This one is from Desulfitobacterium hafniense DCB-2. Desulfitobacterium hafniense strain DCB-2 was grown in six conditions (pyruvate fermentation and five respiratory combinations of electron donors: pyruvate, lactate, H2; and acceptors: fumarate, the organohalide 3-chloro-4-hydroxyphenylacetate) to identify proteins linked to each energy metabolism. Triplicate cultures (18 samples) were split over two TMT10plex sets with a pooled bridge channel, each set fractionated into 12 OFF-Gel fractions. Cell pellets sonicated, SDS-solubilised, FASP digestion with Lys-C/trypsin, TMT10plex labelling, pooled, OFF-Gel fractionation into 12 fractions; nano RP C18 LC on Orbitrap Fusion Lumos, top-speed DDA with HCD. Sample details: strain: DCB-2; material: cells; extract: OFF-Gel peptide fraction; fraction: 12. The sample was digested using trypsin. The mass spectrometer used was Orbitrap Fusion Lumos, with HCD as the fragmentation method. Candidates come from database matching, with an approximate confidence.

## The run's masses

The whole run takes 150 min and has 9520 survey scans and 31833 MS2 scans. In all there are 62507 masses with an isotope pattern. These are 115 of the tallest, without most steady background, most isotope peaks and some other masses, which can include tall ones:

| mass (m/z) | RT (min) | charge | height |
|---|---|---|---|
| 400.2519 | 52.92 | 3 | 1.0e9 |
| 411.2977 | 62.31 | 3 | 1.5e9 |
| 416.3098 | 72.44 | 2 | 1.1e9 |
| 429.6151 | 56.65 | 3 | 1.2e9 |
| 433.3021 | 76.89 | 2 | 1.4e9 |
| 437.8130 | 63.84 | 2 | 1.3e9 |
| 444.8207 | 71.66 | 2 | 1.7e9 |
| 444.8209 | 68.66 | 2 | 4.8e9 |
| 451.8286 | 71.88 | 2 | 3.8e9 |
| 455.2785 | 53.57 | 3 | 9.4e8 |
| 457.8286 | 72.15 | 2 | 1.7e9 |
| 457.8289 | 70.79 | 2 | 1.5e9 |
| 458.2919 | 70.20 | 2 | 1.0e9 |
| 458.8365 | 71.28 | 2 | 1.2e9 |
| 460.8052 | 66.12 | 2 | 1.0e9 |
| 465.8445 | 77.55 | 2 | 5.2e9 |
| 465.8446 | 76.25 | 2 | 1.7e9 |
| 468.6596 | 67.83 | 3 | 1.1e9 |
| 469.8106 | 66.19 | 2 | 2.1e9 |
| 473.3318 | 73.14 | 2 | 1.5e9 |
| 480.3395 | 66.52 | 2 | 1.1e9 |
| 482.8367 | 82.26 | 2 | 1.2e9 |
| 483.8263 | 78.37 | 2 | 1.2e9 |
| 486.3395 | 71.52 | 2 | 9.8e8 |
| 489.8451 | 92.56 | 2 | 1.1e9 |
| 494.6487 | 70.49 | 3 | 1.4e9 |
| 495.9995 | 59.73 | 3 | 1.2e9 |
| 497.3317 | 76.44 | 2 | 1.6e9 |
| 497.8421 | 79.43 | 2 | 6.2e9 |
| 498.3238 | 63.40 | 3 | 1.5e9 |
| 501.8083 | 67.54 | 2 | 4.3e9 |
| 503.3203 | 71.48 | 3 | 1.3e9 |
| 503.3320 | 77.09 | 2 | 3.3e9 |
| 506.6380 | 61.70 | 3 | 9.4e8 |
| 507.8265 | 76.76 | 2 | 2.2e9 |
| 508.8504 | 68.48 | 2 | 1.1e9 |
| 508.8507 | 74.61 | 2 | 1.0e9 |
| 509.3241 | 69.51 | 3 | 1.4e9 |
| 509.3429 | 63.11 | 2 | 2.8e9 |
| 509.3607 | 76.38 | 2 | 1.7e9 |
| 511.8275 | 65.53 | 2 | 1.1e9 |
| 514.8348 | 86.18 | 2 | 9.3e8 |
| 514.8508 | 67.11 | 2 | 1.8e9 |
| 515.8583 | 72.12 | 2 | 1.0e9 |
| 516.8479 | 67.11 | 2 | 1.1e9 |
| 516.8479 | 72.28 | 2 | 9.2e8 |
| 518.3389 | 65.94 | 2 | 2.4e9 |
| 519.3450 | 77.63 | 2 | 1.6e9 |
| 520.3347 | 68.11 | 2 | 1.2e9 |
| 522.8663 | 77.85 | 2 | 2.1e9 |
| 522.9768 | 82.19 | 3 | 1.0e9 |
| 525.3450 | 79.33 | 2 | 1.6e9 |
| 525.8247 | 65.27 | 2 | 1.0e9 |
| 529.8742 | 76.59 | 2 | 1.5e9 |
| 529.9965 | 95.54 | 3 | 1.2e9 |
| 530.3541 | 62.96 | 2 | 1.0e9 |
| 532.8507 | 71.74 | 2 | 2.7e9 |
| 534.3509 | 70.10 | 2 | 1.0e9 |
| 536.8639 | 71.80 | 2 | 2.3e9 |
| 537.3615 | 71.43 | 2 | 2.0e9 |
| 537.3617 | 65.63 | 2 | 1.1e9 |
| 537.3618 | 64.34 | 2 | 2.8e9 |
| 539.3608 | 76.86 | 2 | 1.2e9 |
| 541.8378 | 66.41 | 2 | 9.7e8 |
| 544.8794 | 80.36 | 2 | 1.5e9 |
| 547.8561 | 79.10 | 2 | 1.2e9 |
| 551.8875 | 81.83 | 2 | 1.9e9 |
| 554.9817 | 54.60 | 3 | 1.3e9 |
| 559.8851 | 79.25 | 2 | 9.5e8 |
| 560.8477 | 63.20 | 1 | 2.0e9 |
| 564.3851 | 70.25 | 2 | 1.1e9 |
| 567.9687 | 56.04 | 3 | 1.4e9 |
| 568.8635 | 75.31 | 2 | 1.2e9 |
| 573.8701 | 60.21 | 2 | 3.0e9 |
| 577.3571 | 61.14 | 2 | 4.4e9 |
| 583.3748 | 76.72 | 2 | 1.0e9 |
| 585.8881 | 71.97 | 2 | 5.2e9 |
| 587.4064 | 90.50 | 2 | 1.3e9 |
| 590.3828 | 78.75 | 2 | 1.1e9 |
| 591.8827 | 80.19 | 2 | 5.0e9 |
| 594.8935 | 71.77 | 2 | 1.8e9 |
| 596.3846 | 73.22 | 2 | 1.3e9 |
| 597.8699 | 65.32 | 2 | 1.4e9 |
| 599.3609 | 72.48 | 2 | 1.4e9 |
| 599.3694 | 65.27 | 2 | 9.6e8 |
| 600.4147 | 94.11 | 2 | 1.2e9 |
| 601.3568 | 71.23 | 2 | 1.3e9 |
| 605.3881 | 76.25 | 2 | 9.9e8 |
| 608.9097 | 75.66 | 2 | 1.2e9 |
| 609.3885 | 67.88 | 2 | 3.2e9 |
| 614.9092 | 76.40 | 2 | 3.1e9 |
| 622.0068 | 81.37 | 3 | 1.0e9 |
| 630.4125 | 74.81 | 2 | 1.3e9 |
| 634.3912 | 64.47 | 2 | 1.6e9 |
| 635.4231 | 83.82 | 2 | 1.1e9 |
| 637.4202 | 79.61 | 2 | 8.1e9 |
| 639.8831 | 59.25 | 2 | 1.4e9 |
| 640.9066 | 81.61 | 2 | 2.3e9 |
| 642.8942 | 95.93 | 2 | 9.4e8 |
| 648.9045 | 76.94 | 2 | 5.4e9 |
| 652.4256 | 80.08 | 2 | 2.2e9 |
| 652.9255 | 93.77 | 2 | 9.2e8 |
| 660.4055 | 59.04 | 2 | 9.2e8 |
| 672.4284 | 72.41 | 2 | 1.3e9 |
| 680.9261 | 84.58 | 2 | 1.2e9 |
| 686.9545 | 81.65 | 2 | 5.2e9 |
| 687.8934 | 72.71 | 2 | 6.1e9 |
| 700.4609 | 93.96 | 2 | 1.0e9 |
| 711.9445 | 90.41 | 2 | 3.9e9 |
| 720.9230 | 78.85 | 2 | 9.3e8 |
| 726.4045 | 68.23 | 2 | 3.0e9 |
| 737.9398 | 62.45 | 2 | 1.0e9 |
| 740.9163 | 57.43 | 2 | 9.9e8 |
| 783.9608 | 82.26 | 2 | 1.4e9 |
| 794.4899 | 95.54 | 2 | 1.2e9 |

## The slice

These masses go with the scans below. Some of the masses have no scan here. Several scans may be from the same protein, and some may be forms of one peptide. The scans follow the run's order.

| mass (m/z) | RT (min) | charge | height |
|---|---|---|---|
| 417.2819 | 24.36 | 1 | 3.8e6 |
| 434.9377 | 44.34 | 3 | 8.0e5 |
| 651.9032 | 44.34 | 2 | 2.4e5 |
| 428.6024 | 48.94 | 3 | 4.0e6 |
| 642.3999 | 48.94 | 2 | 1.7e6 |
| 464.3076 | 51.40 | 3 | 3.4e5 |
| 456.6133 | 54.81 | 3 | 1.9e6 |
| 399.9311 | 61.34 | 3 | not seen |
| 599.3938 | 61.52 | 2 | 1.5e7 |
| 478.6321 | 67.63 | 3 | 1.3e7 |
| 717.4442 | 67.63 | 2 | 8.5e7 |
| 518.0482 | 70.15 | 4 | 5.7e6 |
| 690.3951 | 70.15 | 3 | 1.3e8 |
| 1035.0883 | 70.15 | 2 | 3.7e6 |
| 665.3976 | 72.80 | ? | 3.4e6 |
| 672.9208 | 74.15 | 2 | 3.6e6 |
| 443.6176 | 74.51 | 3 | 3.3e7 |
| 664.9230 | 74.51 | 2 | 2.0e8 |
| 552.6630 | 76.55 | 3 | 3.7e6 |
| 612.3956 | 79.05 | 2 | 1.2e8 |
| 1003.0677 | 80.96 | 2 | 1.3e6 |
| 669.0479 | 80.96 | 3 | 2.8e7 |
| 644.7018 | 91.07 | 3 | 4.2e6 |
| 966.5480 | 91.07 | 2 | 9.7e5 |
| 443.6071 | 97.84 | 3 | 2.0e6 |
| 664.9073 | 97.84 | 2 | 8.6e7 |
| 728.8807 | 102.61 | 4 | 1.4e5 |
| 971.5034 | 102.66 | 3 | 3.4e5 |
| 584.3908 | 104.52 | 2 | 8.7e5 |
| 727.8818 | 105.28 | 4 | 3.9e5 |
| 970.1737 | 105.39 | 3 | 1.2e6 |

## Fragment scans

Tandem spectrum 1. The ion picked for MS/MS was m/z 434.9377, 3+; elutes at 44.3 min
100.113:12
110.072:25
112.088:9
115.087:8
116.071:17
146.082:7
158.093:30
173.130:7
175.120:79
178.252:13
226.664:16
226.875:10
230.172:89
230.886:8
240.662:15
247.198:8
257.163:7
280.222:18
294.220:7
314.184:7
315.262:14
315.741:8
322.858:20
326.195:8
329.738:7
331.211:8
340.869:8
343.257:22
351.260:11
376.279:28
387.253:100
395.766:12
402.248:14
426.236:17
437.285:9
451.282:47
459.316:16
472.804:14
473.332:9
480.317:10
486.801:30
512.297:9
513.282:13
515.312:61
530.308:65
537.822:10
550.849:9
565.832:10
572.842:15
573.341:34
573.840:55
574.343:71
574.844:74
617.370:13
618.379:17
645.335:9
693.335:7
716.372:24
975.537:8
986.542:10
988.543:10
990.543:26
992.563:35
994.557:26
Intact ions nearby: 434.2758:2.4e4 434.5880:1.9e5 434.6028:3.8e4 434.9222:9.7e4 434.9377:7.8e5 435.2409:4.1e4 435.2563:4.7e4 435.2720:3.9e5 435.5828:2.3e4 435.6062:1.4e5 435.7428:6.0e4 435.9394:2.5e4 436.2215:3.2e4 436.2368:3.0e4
Identified fragments:
mz,ion
112.088,Imm-R-17
158.093,y1-17
175.120,y1
230.172,intact tag
257.163,y2-17
294.220,b1^2
314.184,y3-17
329.738,b2^2
331.211,y3
387.253,b3^2
402.248,y4
451.282,b4^2
486.801,b5^2
513.282,y5-17
515.312,b6^2
530.308,y5
645.335,y6
716.372,y7
Candidate peptides:
1) [+229.1629]-K[+229.1629]ADQAGVR: secure
From: Oxidoreductase anaerobic dimethyl sulfoxide reductase subunit C (Dhaf_3469, B8FQ26)

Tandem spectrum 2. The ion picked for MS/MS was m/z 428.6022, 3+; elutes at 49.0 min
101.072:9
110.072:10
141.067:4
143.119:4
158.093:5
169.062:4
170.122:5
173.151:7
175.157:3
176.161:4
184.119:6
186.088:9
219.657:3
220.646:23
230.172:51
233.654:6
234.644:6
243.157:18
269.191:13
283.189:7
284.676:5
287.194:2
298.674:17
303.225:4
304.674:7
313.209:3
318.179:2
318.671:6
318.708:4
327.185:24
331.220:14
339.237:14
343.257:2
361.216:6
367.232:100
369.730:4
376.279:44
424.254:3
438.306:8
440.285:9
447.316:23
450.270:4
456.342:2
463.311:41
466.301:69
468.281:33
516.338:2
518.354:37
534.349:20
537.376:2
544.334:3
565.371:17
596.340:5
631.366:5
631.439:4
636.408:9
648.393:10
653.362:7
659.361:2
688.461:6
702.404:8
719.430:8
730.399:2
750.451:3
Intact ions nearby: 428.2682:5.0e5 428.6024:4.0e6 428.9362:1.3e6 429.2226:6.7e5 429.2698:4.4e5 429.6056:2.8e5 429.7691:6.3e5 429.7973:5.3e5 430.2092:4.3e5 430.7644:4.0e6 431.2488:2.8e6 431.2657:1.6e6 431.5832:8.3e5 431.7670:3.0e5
Identified fragments:
mz,ion
110.072,Imm-H
158.093,internal AN-28
184.119,b1^2
186.088,internal AN
230.172,intact tag
233.654,b2^2
283.189,b3^2
318.708,b4^2
339.237,a1
367.232,b1
376.279,y1
438.306,a2
463.311,y2
466.301,b2
516.338,y3-18
534.349,y3
537.376,a3
565.371,b3
631.366,y4-17
636.408,b4
648.393,y4
702.404,y5-17
719.430,y5
750.451,b5
Candidate peptides:
1) [+229.1629]-HVVANASK[+229.1629]: secure
From: 2-alkenal reductase (Dhaf_4915, B8G0H3)

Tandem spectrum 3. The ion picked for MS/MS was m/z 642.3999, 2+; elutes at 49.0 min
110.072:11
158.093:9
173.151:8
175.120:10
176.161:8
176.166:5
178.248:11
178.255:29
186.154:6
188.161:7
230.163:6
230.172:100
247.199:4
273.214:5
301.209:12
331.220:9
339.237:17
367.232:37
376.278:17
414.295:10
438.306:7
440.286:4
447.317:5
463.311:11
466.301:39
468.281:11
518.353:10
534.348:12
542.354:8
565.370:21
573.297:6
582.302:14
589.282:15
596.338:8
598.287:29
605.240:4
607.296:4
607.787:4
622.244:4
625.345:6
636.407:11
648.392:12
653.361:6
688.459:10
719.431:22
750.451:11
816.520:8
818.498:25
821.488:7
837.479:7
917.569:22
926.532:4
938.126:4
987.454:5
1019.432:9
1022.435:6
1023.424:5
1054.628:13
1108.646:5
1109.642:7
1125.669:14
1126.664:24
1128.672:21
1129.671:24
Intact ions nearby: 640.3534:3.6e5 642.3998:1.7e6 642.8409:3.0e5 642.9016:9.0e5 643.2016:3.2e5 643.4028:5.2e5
Same neutral mass as scan 2, at another charge and at about the same time. The peaks in common include scan 2's b3, b4, b5, y1, y2, y3, y4 and y5.
Identified fragments:
mz,ion
110.072,Imm-H
230.172,intact tag
339.237,a1
367.232,b1
376.278,y1
438.306,a2
463.311,y2
466.301,b2
534.348,y3
565.370,b3
636.407,b4
648.392,y4
719.431,y5
750.451,b5
818.498,y6
821.488,b6
917.569,y7
Candidate peptides:
1) [+229.1629]-HVVANASK[+229.1629]: secure
From: 2-alkenal reductase (Dhaf_4915, B8G0H3)

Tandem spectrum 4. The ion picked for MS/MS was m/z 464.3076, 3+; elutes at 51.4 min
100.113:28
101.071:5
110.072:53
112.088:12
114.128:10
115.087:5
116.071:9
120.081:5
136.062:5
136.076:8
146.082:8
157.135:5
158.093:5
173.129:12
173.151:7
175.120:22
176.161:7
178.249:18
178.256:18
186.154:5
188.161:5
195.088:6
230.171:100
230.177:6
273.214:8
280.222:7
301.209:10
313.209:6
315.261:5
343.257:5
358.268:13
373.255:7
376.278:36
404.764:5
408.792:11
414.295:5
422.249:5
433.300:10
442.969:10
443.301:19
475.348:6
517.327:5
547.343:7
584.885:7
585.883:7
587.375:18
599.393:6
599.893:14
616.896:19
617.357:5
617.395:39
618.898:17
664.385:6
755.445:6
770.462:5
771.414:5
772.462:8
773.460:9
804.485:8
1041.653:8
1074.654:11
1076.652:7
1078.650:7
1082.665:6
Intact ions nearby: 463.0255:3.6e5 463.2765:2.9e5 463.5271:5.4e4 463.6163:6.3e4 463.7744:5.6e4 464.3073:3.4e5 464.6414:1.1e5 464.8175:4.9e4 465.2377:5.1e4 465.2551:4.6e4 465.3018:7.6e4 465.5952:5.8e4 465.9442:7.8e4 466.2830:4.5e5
Identified fragments:
mz,ion
230.171,intact tag
358.268,y1-18
373.255,b3^2
376.278,y1
433.300,y2
547.343,y3
804.485,y6
Candidate peptides:
1) [+229.1629]-K[+229.1629]TGVNGK[+229.1629]: favoured
From: Peptidase M29 aminopeptidase II (Dhaf_2902, B8FYK2), if the peptide is right

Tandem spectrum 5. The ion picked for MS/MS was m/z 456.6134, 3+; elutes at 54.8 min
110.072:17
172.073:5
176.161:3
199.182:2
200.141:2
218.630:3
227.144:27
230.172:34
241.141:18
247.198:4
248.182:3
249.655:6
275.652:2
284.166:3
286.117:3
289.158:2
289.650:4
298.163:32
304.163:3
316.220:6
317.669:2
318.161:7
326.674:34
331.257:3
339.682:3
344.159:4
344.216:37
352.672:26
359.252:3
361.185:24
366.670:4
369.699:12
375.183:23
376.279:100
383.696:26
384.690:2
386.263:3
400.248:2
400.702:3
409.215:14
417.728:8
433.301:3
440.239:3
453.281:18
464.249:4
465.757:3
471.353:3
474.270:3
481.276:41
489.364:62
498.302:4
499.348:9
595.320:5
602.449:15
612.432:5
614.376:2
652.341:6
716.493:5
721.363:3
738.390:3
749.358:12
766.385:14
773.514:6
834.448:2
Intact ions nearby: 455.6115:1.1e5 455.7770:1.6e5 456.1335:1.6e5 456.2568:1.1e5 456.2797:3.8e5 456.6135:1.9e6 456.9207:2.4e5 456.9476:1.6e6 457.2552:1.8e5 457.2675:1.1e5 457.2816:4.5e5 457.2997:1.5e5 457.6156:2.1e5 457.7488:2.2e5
Identified fragments:
mz,ion
110.072,Imm-H
172.073,internal NG
230.172,intact tag
241.141,b2^2
286.117,internal NGN
289.158,b3-18^2
289.650,b3-17^2
298.163,b3^2
316.220,a1
317.669,b4-18^2
318.161,b4-17^2
326.674,b4^2
344.216,b1
359.252,y1-17
375.183,b5-17^2
376.279,y1
383.696,b5^2
440.239,b6^2
453.281,a2
464.249,b2-17
471.353,y2-18
481.276,b2
489.364,y2
595.320,b3
602.449,y3
652.341,b4
716.493,y4
738.390,a5
749.358,b5-17
766.385,b5
773.514,y5
Candidate peptides:
1) [+229.1629]-NHNGNLIK[+229.1629]: secure
From: Peptidase M29 aminopeptidase II (Dhaf_2902, B8FYK2)

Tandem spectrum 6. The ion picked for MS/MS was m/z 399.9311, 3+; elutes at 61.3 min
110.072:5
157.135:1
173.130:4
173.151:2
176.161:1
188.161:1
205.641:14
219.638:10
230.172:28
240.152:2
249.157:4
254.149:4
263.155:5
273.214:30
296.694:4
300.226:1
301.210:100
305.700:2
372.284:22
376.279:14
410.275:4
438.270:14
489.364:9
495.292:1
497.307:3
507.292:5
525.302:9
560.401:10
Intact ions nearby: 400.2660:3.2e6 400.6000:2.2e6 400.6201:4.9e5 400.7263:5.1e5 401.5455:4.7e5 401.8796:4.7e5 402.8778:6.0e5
Identified fragments:
mz,ion
110.072,Imm-H
219.638,b2^2
230.172,intact tag
254.149,b3-18^2
263.155,b3^2
273.214,a1
301.210,b1
376.279,y1
410.275,a2
438.270,b2
489.364,y2
497.307,a3
507.292,b3-18
525.302,b3
560.401,y3
Candidate peptides:
1) [+229.1629]-AHSIALK[+229.1629]: secure
From: Peptidase M29 aminopeptidase II (Dhaf_2902, B8FYK2)

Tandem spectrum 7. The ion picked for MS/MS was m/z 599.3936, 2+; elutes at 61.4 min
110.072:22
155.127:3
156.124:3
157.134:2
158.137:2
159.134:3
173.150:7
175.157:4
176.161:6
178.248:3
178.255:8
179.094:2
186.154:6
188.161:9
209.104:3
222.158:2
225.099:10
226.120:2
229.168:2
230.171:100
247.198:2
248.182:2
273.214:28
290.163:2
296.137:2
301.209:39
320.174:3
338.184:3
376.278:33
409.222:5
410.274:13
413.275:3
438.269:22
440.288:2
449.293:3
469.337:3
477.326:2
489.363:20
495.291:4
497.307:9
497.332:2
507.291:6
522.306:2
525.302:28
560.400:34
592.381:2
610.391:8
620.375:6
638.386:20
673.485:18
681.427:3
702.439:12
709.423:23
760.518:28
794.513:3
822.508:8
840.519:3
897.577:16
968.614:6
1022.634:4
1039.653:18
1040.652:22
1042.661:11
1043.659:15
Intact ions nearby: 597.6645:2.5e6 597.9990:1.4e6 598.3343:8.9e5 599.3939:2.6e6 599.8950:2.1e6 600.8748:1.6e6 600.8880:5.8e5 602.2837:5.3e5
The same neutral mass as scan 6, in a different charge state and at about the same time. The peaks in common include that scan's b1, b2, b3, y1, y2 and y3.
Identified fragments:
mz,ion
110.072,Imm-H
225.099,internal HS
230.171,intact tag
273.214,a1
301.209,b1
320.174,internal HSI-18
338.184,internal HSI
376.278,y1
409.222,internal HSIA
410.274,a2
438.269,b2
440.288,y6-18^2
449.293,y6^2
489.363,y2
497.307,a3
507.291,b3-18
525.302,b3
560.400,y3
610.391,a4
620.375,b4-18
638.386,b4
673.485,y4
681.427,a5
709.423,b5
760.518,y5
794.513,a6
822.508,b6
897.577,y6
Candidate peptides:
1) [+229.1629]-AHSIALK[+229.1629]: secure
From: Peptidase M29 aminopeptidase II (Dhaf_2902, B8FYK2)

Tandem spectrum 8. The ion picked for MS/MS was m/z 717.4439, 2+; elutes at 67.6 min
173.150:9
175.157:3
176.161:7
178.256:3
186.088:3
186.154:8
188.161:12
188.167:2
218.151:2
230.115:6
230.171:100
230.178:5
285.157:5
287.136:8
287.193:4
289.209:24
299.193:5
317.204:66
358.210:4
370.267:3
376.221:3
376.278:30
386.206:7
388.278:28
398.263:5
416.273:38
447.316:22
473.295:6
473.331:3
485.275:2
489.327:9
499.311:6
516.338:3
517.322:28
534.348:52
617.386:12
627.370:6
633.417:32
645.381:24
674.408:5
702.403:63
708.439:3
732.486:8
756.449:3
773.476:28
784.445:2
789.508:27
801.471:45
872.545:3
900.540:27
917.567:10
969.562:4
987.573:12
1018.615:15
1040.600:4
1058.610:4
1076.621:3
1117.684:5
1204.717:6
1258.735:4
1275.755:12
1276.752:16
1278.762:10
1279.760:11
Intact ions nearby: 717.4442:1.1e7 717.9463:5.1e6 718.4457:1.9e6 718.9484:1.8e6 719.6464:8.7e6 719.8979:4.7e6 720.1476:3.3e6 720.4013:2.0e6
Identified fragments:
mz,ion
186.088,internal QG
230.115,internal TQ
230.171,intact tag
285.157,internal QGV
287.136,internal TQG
289.209,a1
317.204,b1
376.278,y1
386.206,internal VTQG
388.278,a2
398.263,b2-18
416.273,b2
447.316,y2
489.327,a3
499.311,b3-18
516.338,y3-18
517.322,b3
534.348,y3
617.386,a4
627.370,b4-18
633.417,y4
645.381,b4
674.408,a5
702.403,b5
708.439,prec-18^2
732.486,y5
773.476,a6
784.445,b6-17
789.508,y6
801.471,b6
872.545,a7
900.540,b7
917.567,y7
969.562,b8-18
987.573,b8
1018.615,y8
1040.600,b9-18
1058.610,b9
1117.684,y9
Candidate peptides:
1) [+229.1629]-SVTQGVVSAK[+229.1629]: secure
From: 2-alkenal reductase (Dhaf_4915, B8G0H3)

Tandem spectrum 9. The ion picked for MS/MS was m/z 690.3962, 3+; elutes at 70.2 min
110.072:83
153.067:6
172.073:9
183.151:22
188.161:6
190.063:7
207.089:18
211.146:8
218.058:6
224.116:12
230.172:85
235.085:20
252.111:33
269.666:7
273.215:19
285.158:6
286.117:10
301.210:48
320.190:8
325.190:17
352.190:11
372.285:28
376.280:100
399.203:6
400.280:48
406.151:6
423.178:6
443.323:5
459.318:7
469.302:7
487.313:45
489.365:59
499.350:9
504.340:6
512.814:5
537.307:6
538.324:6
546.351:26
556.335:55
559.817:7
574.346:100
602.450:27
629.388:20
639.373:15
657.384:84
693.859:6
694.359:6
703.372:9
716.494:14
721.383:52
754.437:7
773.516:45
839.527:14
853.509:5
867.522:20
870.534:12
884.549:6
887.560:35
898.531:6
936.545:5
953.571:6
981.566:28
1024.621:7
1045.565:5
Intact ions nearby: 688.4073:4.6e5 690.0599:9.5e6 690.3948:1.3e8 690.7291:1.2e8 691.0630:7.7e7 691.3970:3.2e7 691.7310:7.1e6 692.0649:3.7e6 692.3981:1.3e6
Relative to scan 5, this peptide measures about 701.35 Da heavier. Shared peaks include scan 5's y1, y2, y3, y4 and y5. Shifted by that mass: that scan's b1 to 1045.565 (b8 here).
Identified fragments:
mz,ion
110.072,Imm-H
172.073,internal NG
183.151,internal PL-28
211.146,internal PL
224.116,internal NH-28
230.172,intact tag
252.111,internal NH
273.215,a1
285.158,internal GNL
286.117,internal NGN
301.210,b1
325.190,internal PLN
372.285,a2
376.280,y1
399.203,internal NGNL
400.280,b2
423.178,internal NHNG
459.318,a3
469.302,b3-18
487.313,b3
489.365,y2
512.814,y7^2
546.351,a4
556.335,b4-18
574.346,b4
602.450,y3
657.384,b5-64
703.372,b5-18
716.494,y4
721.383,b5
754.437,b6-64
773.516,y5
867.522,b7-64
870.534,y6-17
887.560,y6
981.566,b8-64
1024.621,y7
1045.565,b8
Candidate peptides:
1) [+229.1629]-AVSSM[+15.9949]PLNHNGNLIK[+229.1629]: secure
From: Peptidase M29 aminopeptidase II (Dhaf_2902, B8FYK2)

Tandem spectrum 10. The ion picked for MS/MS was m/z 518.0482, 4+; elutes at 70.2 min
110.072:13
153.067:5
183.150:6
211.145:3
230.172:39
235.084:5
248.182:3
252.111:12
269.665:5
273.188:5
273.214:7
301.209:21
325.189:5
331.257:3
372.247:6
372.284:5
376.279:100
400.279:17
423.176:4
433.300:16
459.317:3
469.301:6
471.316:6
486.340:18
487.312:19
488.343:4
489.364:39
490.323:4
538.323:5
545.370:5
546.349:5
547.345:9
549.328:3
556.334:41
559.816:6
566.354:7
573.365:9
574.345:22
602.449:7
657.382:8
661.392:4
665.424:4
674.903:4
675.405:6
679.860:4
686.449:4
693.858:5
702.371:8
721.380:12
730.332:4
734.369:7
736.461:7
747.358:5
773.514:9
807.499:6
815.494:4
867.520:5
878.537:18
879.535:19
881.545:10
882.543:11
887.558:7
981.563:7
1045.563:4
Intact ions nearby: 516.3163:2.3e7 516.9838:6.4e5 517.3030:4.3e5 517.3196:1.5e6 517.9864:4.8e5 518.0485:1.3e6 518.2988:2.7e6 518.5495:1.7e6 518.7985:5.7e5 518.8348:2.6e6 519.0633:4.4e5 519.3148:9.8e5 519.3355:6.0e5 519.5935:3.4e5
The same neutral mass as scan 9, in a different charge state and at about the same time. Shared peaks include that scan's b4, b5, b8, y1, y2, y3, y5 and y6.
Identified fragments:
mz,ion
110.072,Imm-H
183.150,internal PL-28
211.145,internal PL
230.172,intact tag
252.111,internal NH
273.214,a1
301.209,b1
325.189,internal PLN
372.284,a2
376.279,y1
400.279,b2
423.176,internal NHNG
459.317,a3
469.301,b3-18
487.312,b3
489.364,y2
546.349,a4
556.334,b4-18
574.345,b4
602.449,y3
657.382,b5-64
674.903,y10^2
675.405,y10^2+i
721.380,b5
734.369,b12^2
773.514,y5
867.520,b7-64
887.558,y6
981.563,b8-64
1045.563,b8
Candidate peptides:
1) [+229.1629]-AVSSM[+15.9949]PLNHNGNLIK[+229.1629]: secure
From: Peptidase M29 aminopeptidase II (Dhaf_2902, B8FYK2)

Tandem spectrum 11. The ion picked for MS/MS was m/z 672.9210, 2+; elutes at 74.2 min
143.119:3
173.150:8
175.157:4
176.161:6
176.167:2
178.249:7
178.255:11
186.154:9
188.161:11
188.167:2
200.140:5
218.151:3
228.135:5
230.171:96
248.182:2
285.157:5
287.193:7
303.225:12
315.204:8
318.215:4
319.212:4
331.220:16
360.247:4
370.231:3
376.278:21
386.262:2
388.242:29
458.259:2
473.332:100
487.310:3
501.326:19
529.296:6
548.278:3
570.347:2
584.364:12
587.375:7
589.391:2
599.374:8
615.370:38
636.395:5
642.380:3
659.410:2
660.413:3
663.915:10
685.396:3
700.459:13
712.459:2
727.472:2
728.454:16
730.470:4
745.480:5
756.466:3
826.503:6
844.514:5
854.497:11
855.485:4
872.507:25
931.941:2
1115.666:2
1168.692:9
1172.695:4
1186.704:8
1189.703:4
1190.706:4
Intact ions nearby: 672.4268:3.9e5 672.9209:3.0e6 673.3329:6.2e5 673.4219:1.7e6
Identified fragments: no ion series assigned
Candidate peptides: not identified

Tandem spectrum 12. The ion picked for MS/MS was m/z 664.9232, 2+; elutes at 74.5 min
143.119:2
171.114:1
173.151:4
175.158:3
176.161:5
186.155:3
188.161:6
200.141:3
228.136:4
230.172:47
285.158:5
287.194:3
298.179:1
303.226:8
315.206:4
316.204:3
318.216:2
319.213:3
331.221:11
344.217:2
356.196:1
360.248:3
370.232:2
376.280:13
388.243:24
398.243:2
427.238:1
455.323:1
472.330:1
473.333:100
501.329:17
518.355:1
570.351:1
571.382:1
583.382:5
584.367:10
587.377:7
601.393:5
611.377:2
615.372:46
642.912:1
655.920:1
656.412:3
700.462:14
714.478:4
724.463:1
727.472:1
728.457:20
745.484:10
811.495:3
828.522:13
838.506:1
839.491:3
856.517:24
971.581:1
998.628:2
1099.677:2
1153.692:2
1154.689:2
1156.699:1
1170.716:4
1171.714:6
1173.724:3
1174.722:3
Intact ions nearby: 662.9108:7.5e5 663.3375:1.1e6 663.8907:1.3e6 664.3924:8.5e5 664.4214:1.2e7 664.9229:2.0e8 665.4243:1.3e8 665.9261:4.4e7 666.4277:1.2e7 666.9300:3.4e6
Identified fragments:
mz,ion
143.119,internal GI-28
171.114,internal GI
200.141,internal IN-28
228.136,internal IN
230.172,intact tag
285.158,internal GIN
303.226,a1
331.221,b1
356.196,internal NLQ
360.248,a2
370.232,b2-18
376.280,y1
388.243,b2
398.243,internal GINL
455.323,y2-18
473.333,y2
501.329,b3
583.382,y3-18
584.367,y3-17
587.377,a4
601.393,y3
615.372,b4
655.920,prec-18^2
656.412,prec-17^2
700.462,a5
714.478,y4
728.457,b5
811.495,y5-17
828.522,y5
838.506,b6-18
839.491,b6-17
856.517,b6
998.628,y7
Candidate peptides:
1) [+229.1629]-TGINLQPK[+229.1629]: secure
From: Peptidase M29 aminopeptidase II (Dhaf_2902, B8FYK2)

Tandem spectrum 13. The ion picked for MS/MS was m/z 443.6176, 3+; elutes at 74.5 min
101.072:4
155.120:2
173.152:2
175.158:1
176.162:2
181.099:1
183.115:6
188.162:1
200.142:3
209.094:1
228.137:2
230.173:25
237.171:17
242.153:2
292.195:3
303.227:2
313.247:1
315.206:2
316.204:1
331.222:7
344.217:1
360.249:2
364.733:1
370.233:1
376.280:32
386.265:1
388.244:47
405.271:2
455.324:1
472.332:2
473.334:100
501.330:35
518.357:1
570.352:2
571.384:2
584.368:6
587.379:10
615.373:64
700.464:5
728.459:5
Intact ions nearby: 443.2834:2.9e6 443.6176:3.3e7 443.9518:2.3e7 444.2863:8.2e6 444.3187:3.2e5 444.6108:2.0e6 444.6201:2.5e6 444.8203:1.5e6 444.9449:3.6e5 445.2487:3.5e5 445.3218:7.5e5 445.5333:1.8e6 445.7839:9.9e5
The same neutral mass as scan 12, at another charge and at about the same time. The peaks in common include that scan's b1, b2, b3, b4, b5, y1 and y2.
Identified fragments:
mz,ion
101.072,Imm-Q
200.142,internal IN-28
228.137,internal IN
230.173,intact tag
237.171,y2^2
242.153,internal LQ
303.227,a1
331.222,b1
360.249,a2
370.233,b2-18
376.280,y1
388.244,b2
455.324,y2-18
473.334,y2
501.330,b3
584.368,y3-17
587.379,a4
615.373,b4
700.464,a5
728.459,b5
Candidate peptides:
1) [+229.1629]-TGINLQPK[+229.1629]: secure
From: Peptidase M29 aminopeptidase II (Dhaf_2902, B8FYK2)

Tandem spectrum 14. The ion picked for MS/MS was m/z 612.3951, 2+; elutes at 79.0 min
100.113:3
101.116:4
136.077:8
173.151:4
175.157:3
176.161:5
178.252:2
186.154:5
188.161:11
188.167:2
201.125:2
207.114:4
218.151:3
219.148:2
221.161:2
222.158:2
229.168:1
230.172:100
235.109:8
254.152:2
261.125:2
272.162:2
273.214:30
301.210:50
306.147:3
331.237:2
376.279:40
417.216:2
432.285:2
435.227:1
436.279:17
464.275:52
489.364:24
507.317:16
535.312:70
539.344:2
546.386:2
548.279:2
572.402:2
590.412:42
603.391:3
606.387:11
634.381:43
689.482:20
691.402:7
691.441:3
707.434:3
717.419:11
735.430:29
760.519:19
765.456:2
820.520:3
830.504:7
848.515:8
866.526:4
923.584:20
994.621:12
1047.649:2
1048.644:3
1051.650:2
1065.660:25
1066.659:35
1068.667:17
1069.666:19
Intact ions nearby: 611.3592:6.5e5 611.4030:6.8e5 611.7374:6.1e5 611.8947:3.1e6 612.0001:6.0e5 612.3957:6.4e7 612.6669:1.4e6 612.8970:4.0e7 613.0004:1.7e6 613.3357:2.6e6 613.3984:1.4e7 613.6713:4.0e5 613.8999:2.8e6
Identified fragments:
mz,ion
136.077,Imm-Y
201.125,internal VT
207.114,internal YA-28
230.172,intact tag
235.109,internal YA
254.152,internal AVT-18
272.162,internal AVT
273.214,a1
301.210,b1
376.279,y1
435.227,internal YAVT
436.279,a2
464.275,b2
489.364,y2
507.317,a3
535.312,b3
572.402,y3-18
590.412,y3
603.391,prec-18^2
606.387,a4
634.381,b4
689.482,y4
707.434,a5
717.419,b5-18
735.430,b5
760.519,y5
820.520,a6
830.504,b6-18
848.515,b6
923.584,y6
Candidate peptides:
1) [+229.1629]-AYAVTLK[+229.1629]: secure
From: Peptidase M29 aminopeptidase II (Dhaf_2902, B8FYK2)

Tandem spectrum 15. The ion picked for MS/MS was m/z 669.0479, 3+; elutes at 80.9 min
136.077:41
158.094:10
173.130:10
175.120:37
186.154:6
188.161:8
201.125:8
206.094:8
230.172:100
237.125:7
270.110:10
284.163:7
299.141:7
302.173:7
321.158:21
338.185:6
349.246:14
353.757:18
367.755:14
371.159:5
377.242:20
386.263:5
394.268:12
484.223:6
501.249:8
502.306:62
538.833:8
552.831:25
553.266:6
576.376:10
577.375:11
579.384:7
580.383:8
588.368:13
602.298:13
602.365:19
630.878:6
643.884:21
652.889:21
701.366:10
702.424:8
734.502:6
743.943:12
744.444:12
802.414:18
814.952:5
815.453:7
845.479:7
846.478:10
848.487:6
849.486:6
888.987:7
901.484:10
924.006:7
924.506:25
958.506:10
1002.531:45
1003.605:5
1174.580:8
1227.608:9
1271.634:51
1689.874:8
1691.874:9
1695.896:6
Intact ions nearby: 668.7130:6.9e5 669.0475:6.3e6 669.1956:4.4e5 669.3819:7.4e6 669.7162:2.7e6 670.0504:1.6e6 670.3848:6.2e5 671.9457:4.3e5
Identified fragments:
mz,ion
136.077,Imm-Y
158.094,y1-17
173.130,internal TV-28
175.120,y1
201.125,internal TV
230.172,intact tag
270.110,internal PGD
284.163,internal TVT-18
302.173,internal TVT
321.158,y2-17
338.185,y2
349.246,a1
367.755,b2^2
371.159,internal PGDT
377.242,b1
484.223,y3-17
501.249,y3
502.306,b5^2
552.831,b6^2
602.298,y4
602.365,b7^2
643.884,b8-18^2
652.889,b8^2
701.366,y5
702.424,b9^2
734.502,b2
743.943,b10-18^2
744.444,b10-18^2+i
802.414,y6
814.952,y12^2
815.453,y12^2+i
901.484,y7
1002.531,y8
1003.605,b5
1174.580,y10
1271.634,y11
Candidate peptides:
1) [+229.1629]-FK[+229.1629]PGDTVTVTYYR: secure
From: 2-alkenal reductase (Dhaf_4915, B8G0H3)

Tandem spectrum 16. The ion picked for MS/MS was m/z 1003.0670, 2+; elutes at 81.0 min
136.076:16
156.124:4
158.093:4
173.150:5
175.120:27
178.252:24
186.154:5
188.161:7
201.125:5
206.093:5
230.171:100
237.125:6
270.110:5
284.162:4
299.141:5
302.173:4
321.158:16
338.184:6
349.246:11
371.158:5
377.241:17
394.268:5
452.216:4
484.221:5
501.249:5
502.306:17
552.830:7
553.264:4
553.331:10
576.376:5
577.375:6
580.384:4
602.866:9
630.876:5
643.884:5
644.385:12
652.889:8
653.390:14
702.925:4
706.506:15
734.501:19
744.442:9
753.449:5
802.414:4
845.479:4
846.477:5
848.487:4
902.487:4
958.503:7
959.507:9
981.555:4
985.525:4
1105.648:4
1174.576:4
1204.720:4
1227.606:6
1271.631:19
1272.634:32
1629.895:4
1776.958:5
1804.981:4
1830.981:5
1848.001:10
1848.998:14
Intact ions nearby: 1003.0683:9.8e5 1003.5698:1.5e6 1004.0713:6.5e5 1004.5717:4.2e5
Same neutral mass as scan 15, in a different charge state and at about the same time. The peaks in common include scan 15's b6^2, b8^2, y1, y2, y3, y6, y10 and y11.
Identified fragments:
mz,ion
136.076,Imm-Y
158.093,y1-17
175.120,y1
230.171,intact tag
270.110,internal PGD
284.162,internal TVT-18
302.173,internal TVT
321.158,y2-17
338.184,y2
349.246,a1
371.158,internal PGDT
377.241,b1
484.221,y3-17
501.249,y3
552.830,b6^2
553.331,b6^2+i
643.884,b8-18^2
652.889,b8^2
706.506,a2
734.501,b2
802.414,y6
1174.576,y10
1271.631,y11
Candidate peptides:
1) [+229.1629]-FK[+229.1629]PGDTVTVTYYR: secure
From: 2-alkenal reductase (Dhaf_4915, B8G0H3)

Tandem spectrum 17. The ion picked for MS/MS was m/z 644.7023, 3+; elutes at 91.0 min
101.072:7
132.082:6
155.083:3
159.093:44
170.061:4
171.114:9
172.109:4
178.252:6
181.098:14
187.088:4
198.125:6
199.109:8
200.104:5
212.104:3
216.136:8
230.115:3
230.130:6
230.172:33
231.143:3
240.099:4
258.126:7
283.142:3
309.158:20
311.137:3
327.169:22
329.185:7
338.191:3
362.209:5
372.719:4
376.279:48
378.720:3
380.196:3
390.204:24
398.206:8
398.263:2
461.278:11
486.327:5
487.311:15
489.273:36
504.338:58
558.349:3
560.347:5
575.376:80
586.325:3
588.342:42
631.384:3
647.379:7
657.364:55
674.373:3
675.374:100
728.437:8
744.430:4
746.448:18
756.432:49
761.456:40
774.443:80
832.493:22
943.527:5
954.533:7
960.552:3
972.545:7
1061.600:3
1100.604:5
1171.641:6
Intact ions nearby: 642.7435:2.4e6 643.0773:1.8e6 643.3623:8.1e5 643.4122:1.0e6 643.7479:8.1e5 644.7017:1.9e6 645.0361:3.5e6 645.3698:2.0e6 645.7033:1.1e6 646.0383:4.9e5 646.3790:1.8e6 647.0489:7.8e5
Identified fragments:
mz,ion
101.072,Imm-Q
159.093,Imm-W
171.114,internal PT-28
172.109,internal QA-28
181.098,internal PT-18
199.109,internal PT
200.104,internal QA
212.104,internal TQ-18
230.115,internal TQ
230.130,internal AW-28
230.172,intact tag
258.126,internal AW
309.158,internal PTQ-18
327.169,internal PTQ
362.209,a1
372.719,y4-17^2
376.279,y1
390.204,b1
398.206,internal PTQA
461.278,a2
486.327,y2-18
487.311,y2-17
489.273,b2
504.338,y2
558.349,y3-17
560.347,a3
575.376,y3
588.342,b3
647.379,a4
657.364,b4-18
675.374,b4
744.430,y4-17
746.448,a5
756.432,b5-18
761.456,y4
774.443,b5
832.493,y5
943.527,y6-17
954.533,b7-18
960.552,y6
972.545,b7
1061.600,y7
1100.604,b8
1171.641,b9
Candidate peptides:
1) [+229.1629]-C[+57.0215]VVSVPTQAWAQK[+229.1629]: secure
From: Peptidase M29 aminopeptidase II (Dhaf_2902, B8FYK2)

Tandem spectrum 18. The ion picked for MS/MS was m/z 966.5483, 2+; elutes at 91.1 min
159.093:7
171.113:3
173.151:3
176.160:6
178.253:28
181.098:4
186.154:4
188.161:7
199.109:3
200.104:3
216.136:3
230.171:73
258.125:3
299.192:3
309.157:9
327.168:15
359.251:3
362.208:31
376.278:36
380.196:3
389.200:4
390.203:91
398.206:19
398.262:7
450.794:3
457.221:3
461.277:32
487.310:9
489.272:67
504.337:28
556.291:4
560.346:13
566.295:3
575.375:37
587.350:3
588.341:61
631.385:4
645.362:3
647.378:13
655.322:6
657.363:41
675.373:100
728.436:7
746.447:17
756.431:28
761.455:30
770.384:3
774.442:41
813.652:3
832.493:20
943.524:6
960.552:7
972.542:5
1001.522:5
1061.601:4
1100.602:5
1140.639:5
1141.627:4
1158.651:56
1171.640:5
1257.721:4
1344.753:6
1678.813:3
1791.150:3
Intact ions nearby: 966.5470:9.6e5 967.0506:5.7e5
The same neutral mass as scan 17, in a different charge state and at about the same time. Shared peaks include scan 17's b9, y1, y2, y3, y4, y5, y6 and y7.
Identified fragments:
mz,ion
159.093,Imm-W
171.113,internal PT-28
181.098,internal PT-18
199.109,internal PT
200.104,internal QA
230.171,intact tag
258.125,internal AW
309.157,internal PTQ-18
327.168,internal PTQ
359.251,y1-17
362.208,a1
376.278,y1
390.203,b1
398.206,internal PTQA
457.221,internal QAWA
461.277,a2
487.310,y2-17
489.272,b2
504.337,y2
560.346,a3
575.375,y3
588.341,b3
647.378,a4
655.322,internal PTQAWA
657.363,b4-18
675.373,b4
746.447,a5
756.431,b5-18
761.455,y4
774.442,b5
832.493,y5
943.524,y6-17
960.552,y6
972.542,b7
1061.601,y7
1100.602,b8
1140.639,y8-18
1141.627,y8-17
1158.651,y8
1171.640,b9
1257.721,y9
1344.753,y10
Candidate peptides:
1) [+229.1629]-C[+57.0215]VVSVPTQAWAQK[+229.1629]: secure
From: Peptidase M29 aminopeptidase II (Dhaf_2902, B8FYK2)

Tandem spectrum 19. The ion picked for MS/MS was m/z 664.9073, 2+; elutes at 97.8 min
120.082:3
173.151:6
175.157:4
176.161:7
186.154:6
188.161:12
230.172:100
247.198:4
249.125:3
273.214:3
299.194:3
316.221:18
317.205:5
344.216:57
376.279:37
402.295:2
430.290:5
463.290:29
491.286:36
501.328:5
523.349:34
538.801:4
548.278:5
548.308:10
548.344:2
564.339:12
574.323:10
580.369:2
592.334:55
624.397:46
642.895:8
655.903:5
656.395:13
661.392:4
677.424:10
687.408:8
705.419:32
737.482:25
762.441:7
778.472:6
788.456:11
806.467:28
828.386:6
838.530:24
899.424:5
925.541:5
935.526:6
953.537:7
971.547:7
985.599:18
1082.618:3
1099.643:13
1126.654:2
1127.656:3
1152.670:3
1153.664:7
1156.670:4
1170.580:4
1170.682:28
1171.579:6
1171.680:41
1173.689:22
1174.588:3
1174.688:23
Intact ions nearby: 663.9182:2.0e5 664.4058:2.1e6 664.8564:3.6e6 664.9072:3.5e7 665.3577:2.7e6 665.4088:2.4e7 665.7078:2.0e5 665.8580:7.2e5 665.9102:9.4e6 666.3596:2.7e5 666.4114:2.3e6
Identified fragments:
mz,ion
120.082,Imm-F
230.172,intact tag
249.125,internal FT
316.221,a1
344.216,b1
376.279,y1
463.290,a2
491.286,b2
523.349,y2
564.339,a3
574.323,b3-18
592.334,b3
624.397,y3
655.903,prec-18^2
656.395,prec-17^2
677.424,a4
687.408,b4-18
705.419,b4
737.482,y4
778.472,a5
788.456,b5-18
806.467,b5
838.530,y5
925.541,a6
935.526,b6-18
953.537,b6
985.599,y6
Candidate peptides:
1) [+229.1629]-NFTLTFK[+229.1629]: secure
From: Peptidase M29 aminopeptidase II (Dhaf_2902, B8FYK2)

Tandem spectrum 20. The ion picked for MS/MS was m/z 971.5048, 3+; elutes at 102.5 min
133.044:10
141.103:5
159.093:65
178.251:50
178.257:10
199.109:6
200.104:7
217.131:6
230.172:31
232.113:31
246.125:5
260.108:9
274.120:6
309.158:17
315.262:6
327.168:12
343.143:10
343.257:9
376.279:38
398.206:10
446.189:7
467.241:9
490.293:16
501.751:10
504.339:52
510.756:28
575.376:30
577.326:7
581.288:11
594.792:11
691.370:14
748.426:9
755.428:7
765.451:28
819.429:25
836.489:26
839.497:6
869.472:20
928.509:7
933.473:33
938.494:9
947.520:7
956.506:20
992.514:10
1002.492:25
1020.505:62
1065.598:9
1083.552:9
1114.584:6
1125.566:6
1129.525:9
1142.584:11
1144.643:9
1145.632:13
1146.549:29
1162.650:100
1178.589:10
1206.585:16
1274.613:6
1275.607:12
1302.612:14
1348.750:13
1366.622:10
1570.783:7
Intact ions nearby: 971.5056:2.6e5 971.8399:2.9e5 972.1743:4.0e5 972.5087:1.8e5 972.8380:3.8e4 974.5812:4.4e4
Against scan 17, the neutral mass is about 980.41 Da heavier. Recurring here: that scan's y1, y2 and y3.
Identified fragments:
mz,ion
133.044,Imm-C(cam)
159.093,Imm-W
199.109,internal PT
200.104,internal QA
230.172,intact tag
232.113,internal C[+57.0215]V-28
246.125,internal SW-28
260.108,internal C[+57.0215]V
274.120,internal SW
309.158,internal PTQ-18
315.262,a1
327.168,internal PTQ
343.257,b1
376.279,y1
398.206,internal PTQA
446.189,internal WC[+57.0215]V
490.293,b2
504.339,y2
575.376,y3
577.326,b3
691.370,b4
748.426,y4-17
755.428,b5-64
765.451,y4
819.429,b5
836.489,y5
869.472,b6-64
933.473,b6
938.494,y14-17^2
947.520,y6-17
956.506,b7-64
992.514,a7
1002.492,b7-18
1020.505,b7
1065.598,y7
1142.584,b8-64
1144.643,y8-18
1145.632,y8-17
1162.650,y8
1178.589,a8
1206.585,b8
1302.612,b9-64
1348.750,y10
1366.622,b9
Candidate peptides:
1) [+229.1629]-LM[+15.9949]SNQNSWC[+57.0215]VVSVPTQAW[+3.9949]AQK[+229.1629]: probable
From: Peptidase M29 aminopeptidase II (Dhaf_2902, B8FYK2)

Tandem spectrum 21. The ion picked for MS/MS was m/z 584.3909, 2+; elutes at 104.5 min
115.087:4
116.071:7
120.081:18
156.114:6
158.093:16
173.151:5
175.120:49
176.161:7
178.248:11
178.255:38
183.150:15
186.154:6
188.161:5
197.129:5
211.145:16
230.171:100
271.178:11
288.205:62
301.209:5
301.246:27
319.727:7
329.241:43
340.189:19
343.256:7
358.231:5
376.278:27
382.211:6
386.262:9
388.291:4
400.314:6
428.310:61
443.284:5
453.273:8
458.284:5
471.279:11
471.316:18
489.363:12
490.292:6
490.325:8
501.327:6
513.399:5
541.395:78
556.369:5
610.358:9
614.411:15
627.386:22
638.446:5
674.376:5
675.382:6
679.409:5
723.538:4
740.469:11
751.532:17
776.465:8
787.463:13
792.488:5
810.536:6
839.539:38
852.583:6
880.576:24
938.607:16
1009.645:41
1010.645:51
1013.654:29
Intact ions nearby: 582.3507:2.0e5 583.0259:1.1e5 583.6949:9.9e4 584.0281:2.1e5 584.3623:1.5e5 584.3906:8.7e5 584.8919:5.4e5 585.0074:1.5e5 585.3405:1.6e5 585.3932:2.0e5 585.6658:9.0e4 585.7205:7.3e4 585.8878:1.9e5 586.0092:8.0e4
Identified fragments:
mz,ion
158.093,y1-17
175.120,y1
183.150,internal LP-28
211.145,internal LP
230.171,intact tag
271.178,y2-17
288.205,y2
301.246,a1
329.241,b1
340.189,internal PIE
400.314,a2
428.310,b2
453.273,internal LPIE
513.399,a3
541.395,b3
610.358,y5-17
627.386,y5
638.446,b4
723.538,a5
740.469,y6
751.532,b5
839.539,y7
852.583,a6
880.576,b6
Candidate peptides:
1) [+229.1629]-VVLPIELR: secure
From: Transcriptional regulator, AbrB family (Dhaf_0065, B8FY29)

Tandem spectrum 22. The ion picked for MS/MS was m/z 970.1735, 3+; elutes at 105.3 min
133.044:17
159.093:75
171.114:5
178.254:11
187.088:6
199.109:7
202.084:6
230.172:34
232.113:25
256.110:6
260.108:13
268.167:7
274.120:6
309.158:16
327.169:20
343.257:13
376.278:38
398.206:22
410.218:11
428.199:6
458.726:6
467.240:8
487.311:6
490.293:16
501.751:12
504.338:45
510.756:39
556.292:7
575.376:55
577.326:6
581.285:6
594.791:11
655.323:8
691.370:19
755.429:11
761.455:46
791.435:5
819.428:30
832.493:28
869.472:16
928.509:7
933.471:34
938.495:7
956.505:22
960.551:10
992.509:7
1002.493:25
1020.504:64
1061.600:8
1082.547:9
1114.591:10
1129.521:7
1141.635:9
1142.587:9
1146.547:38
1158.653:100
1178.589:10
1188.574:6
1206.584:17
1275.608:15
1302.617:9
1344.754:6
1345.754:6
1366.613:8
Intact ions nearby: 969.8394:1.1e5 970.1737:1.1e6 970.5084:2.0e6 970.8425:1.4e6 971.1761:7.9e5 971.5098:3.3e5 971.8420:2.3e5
Compared with scan 20, the neutral mass is about 3.99 Da lighter. The peaks in common include scan 20's b5, b6, b7, b8, b9, y1, y2 and y3. Moved by the same mass: that scan's y4 to 761.455, y5 to 832.493, y7 to 1061.600, y8 to 1158.653, y10 to 1344.754.
Identified fragments:
mz,ion
133.044,Imm-C(cam)
159.093,Imm-W
171.114,internal PT-28
199.109,internal PT
202.084,internal SN
230.172,intact tag
232.113,internal C[+57.0215]V-28
256.110,internal SW-18
260.108,internal C[+57.0215]V
274.120,internal SW
309.158,internal PTQ-18
327.169,internal PTQ
343.257,b1
376.278,y1
398.206,internal PTQA
487.311,y2-17
490.293,b2
504.338,y2
575.376,y3
577.326,b3
655.323,internal PTQAWA
691.370,b4
755.429,b5-64
761.455,y4
791.435,a5
819.428,b5
832.493,y5
869.472,b6-64
933.471,b6
956.505,b7-64
960.551,y6
992.509,a7
1002.493,b7-18
1020.504,b7
1061.600,y7
1141.635,y8-17
1142.587,b8-64
1158.653,y8
1178.589,a8
1188.574,b8-18
1206.584,b8
1302.617,b9-64
1344.754,y10
1345.754,y10+i
1366.613,b9
Candidate peptides:
1) [+229.1629]-LM[+15.9949]SNQNSWC[+57.0215]VVSVPTQAWAQK[+229.1629]: secure
From: Peptidase M29 aminopeptidase II (Dhaf_2902, B8FYK2)

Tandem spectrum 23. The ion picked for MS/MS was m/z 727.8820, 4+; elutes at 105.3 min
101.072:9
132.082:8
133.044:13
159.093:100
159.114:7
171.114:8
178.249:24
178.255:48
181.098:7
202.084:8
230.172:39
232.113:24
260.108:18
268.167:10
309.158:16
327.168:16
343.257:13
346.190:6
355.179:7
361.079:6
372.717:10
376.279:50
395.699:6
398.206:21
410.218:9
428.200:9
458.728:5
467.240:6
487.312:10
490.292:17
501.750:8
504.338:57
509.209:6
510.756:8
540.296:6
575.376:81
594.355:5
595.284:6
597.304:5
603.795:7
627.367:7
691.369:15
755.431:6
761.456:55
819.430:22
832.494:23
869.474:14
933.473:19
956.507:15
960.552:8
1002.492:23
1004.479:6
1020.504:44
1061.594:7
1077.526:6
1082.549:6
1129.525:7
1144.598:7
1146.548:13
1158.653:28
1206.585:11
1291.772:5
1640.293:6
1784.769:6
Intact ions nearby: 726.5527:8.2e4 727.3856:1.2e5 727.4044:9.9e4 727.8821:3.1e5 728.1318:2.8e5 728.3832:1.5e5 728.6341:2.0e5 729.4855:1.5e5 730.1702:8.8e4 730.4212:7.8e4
The same neutral mass as scan 22, in a different charge state and at about the same time. The peaks in common include that scan's y1, y2, y3, y4, y5, y6, y7 and y8.
Identified fragments:
mz,ion
101.072,Imm-Q
133.044,Imm-C(cam)
159.093,Imm-W
202.084,internal SN
230.172,intact tag
232.113,internal C[+57.0215]V-28
260.108,internal C[+57.0215]V
309.158,internal PTQ-18
327.168,internal PTQ
343.257,b1
372.717,y4-17^2
376.279,y1
398.206,internal PTQA
487.312,y2-17
490.292,b2
504.338,y2
575.376,y3
627.367,b4-64
691.369,b4
755.431,b5-64
761.456,y4
819.430,b5
832.494,y5
869.474,b6-64
933.473,b6
956.507,b7-64
960.552,y6
1002.492,b7-18
1020.504,b7
1061.594,y7
1158.653,y8
1206.585,b8
Candidate peptides:
1) [+229.1629]-LM[+15.9949]SNQNSWC[+57.0215]VVSVPTQAWAQK[+229.1629]: secure
From: Peptidase M29 aminopeptidase II (Dhaf_2902, B8FYK2)

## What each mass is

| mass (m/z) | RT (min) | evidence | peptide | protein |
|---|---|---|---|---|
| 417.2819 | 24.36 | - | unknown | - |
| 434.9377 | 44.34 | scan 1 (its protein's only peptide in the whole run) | [+229.1629]-K[+229.1629]ADQAGVR | Oxidoreductase anaerobic dimethyl sulfoxide reductase subunit C (B8FQ26) (rests on one peptide) |
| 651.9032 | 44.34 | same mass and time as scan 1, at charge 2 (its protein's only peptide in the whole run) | [+229.1629]-K[+229.1629]ADQAGVR | Oxidoreductase anaerobic dimethyl sulfoxide reductase subunit C (B8FQ26) (rests on one peptide) |
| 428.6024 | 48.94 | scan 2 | [+229.1629]-HVVANASK[+229.1629] | 2-alkenal reductase (B8G0H3) |
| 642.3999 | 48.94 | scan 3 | [+229.1629]-HVVANASK[+229.1629] | 2-alkenal reductase (B8G0H3) |
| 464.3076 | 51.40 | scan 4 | [+229.1629]-K[+229.1629]TGVNGK[+229.1629] (uncertain) | Peptidase M29 aminopeptidase II (B8FYK2), if the peptide is right |
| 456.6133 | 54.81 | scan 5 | [+229.1629]-NHNGNLIK[+229.1629] | Peptidase M29 aminopeptidase II (B8FYK2) |
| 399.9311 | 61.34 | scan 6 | [+229.1629]-AHSIALK[+229.1629] | Peptidase M29 aminopeptidase II (B8FYK2) |
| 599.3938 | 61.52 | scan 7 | [+229.1629]-AHSIALK[+229.1629] | Peptidase M29 aminopeptidase II (B8FYK2) |
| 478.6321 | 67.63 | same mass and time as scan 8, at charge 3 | [+229.1629]-SVTQGVVSAK[+229.1629] | 2-alkenal reductase (B8G0H3) |
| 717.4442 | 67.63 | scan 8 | [+229.1629]-SVTQGVVSAK[+229.1629] | 2-alkenal reductase (B8G0H3) |
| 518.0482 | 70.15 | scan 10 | [+229.1629]-AVSSM[+15.9949]PLNHNGNLIK[+229.1629] | Peptidase M29 aminopeptidase II (B8FYK2) |
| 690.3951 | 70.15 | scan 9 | [+229.1629]-AVSSM[+15.9949]PLNHNGNLIK[+229.1629] | Peptidase M29 aminopeptidase II (B8FYK2) |
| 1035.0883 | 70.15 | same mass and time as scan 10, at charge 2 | [+229.1629]-AVSSM[+15.9949]PLNHNGNLIK[+229.1629] | Peptidase M29 aminopeptidase II (B8FYK2) |
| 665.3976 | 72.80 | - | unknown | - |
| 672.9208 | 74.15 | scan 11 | unknown | - |
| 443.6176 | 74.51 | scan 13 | [+229.1629]-TGINLQPK[+229.1629] | Peptidase M29 aminopeptidase II (B8FYK2) |
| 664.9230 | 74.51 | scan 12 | [+229.1629]-TGINLQPK[+229.1629] | Peptidase M29 aminopeptidase II (B8FYK2) |
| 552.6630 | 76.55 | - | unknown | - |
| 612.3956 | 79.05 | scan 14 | [+229.1629]-AYAVTLK[+229.1629] | Peptidase M29 aminopeptidase II (B8FYK2) |
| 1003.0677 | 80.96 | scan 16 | [+229.1629]-FK[+229.1629]PGDTVTVTYYR | 2-alkenal reductase (B8G0H3) |
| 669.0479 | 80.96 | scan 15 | [+229.1629]-FK[+229.1629]PGDTVTVTYYR | 2-alkenal reductase (B8G0H3) |
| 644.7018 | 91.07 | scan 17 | [+229.1629]-C[+57.0215]VVSVPTQAWAQK[+229.1629] | Peptidase M29 aminopeptidase II (B8FYK2) |
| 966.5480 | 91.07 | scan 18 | [+229.1629]-C[+57.0215]VVSVPTQAWAQK[+229.1629] | Peptidase M29 aminopeptidase II (B8FYK2) |
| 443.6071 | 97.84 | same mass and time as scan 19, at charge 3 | [+229.1629]-NFTLTFK[+229.1629] | Peptidase M29 aminopeptidase II (B8FYK2) |
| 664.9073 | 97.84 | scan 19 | [+229.1629]-NFTLTFK[+229.1629] | Peptidase M29 aminopeptidase II (B8FYK2) |
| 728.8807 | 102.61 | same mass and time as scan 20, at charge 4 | [+229.1629]-LM[+15.9949]SNQNSWC[+57.0215]VVSVPTQAW[+3.9949]AQK[+229.1629] | Peptidase M29 aminopeptidase II (B8FYK2) |
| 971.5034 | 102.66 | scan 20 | [+229.1629]-LM[+15.9949]SNQNSWC[+57.0215]VVSVPTQAW[+3.9949]AQK[+229.1629] | Peptidase M29 aminopeptidase II (B8FYK2) |
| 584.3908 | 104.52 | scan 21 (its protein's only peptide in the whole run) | [+229.1629]-VVLPIELR | Transcriptional regulator, AbrB family (B8FY29) (rests on one peptide) |
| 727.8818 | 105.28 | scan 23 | [+229.1629]-LM[+15.9949]SNQNSWC[+57.0215]VVSVPTQAWAQK[+229.1629] | Peptidase M29 aminopeptidase II (B8FYK2) |
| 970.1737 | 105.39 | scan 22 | [+229.1629]-LM[+15.9949]SNQNSWC[+57.0215]VVSVPTQAWAQK[+229.1629] | Peptidase M29 aminopeptidase II (B8FYK2) |

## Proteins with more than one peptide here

- Scans 2, 3, 8, 15 and 16: 3 peptides of 2-alkenal reductase (Dhaf_4915, B8G0H3). These scans cover residues 130-137, 202-211 and 356-368 of its 385 residues.
- Scans 5, 6, 7, 9, 10, 12, 13, 14, 17, 18, 19, 20, 22 and 23: 8 peptides of Peptidase M29 aminopeptidase II (Dhaf_2902, B8FYK2). These scans cover residues 16-23, 121-127, 133-153, 263-284 and 350-356 of its 409 residues. Scan 4 may belong here too.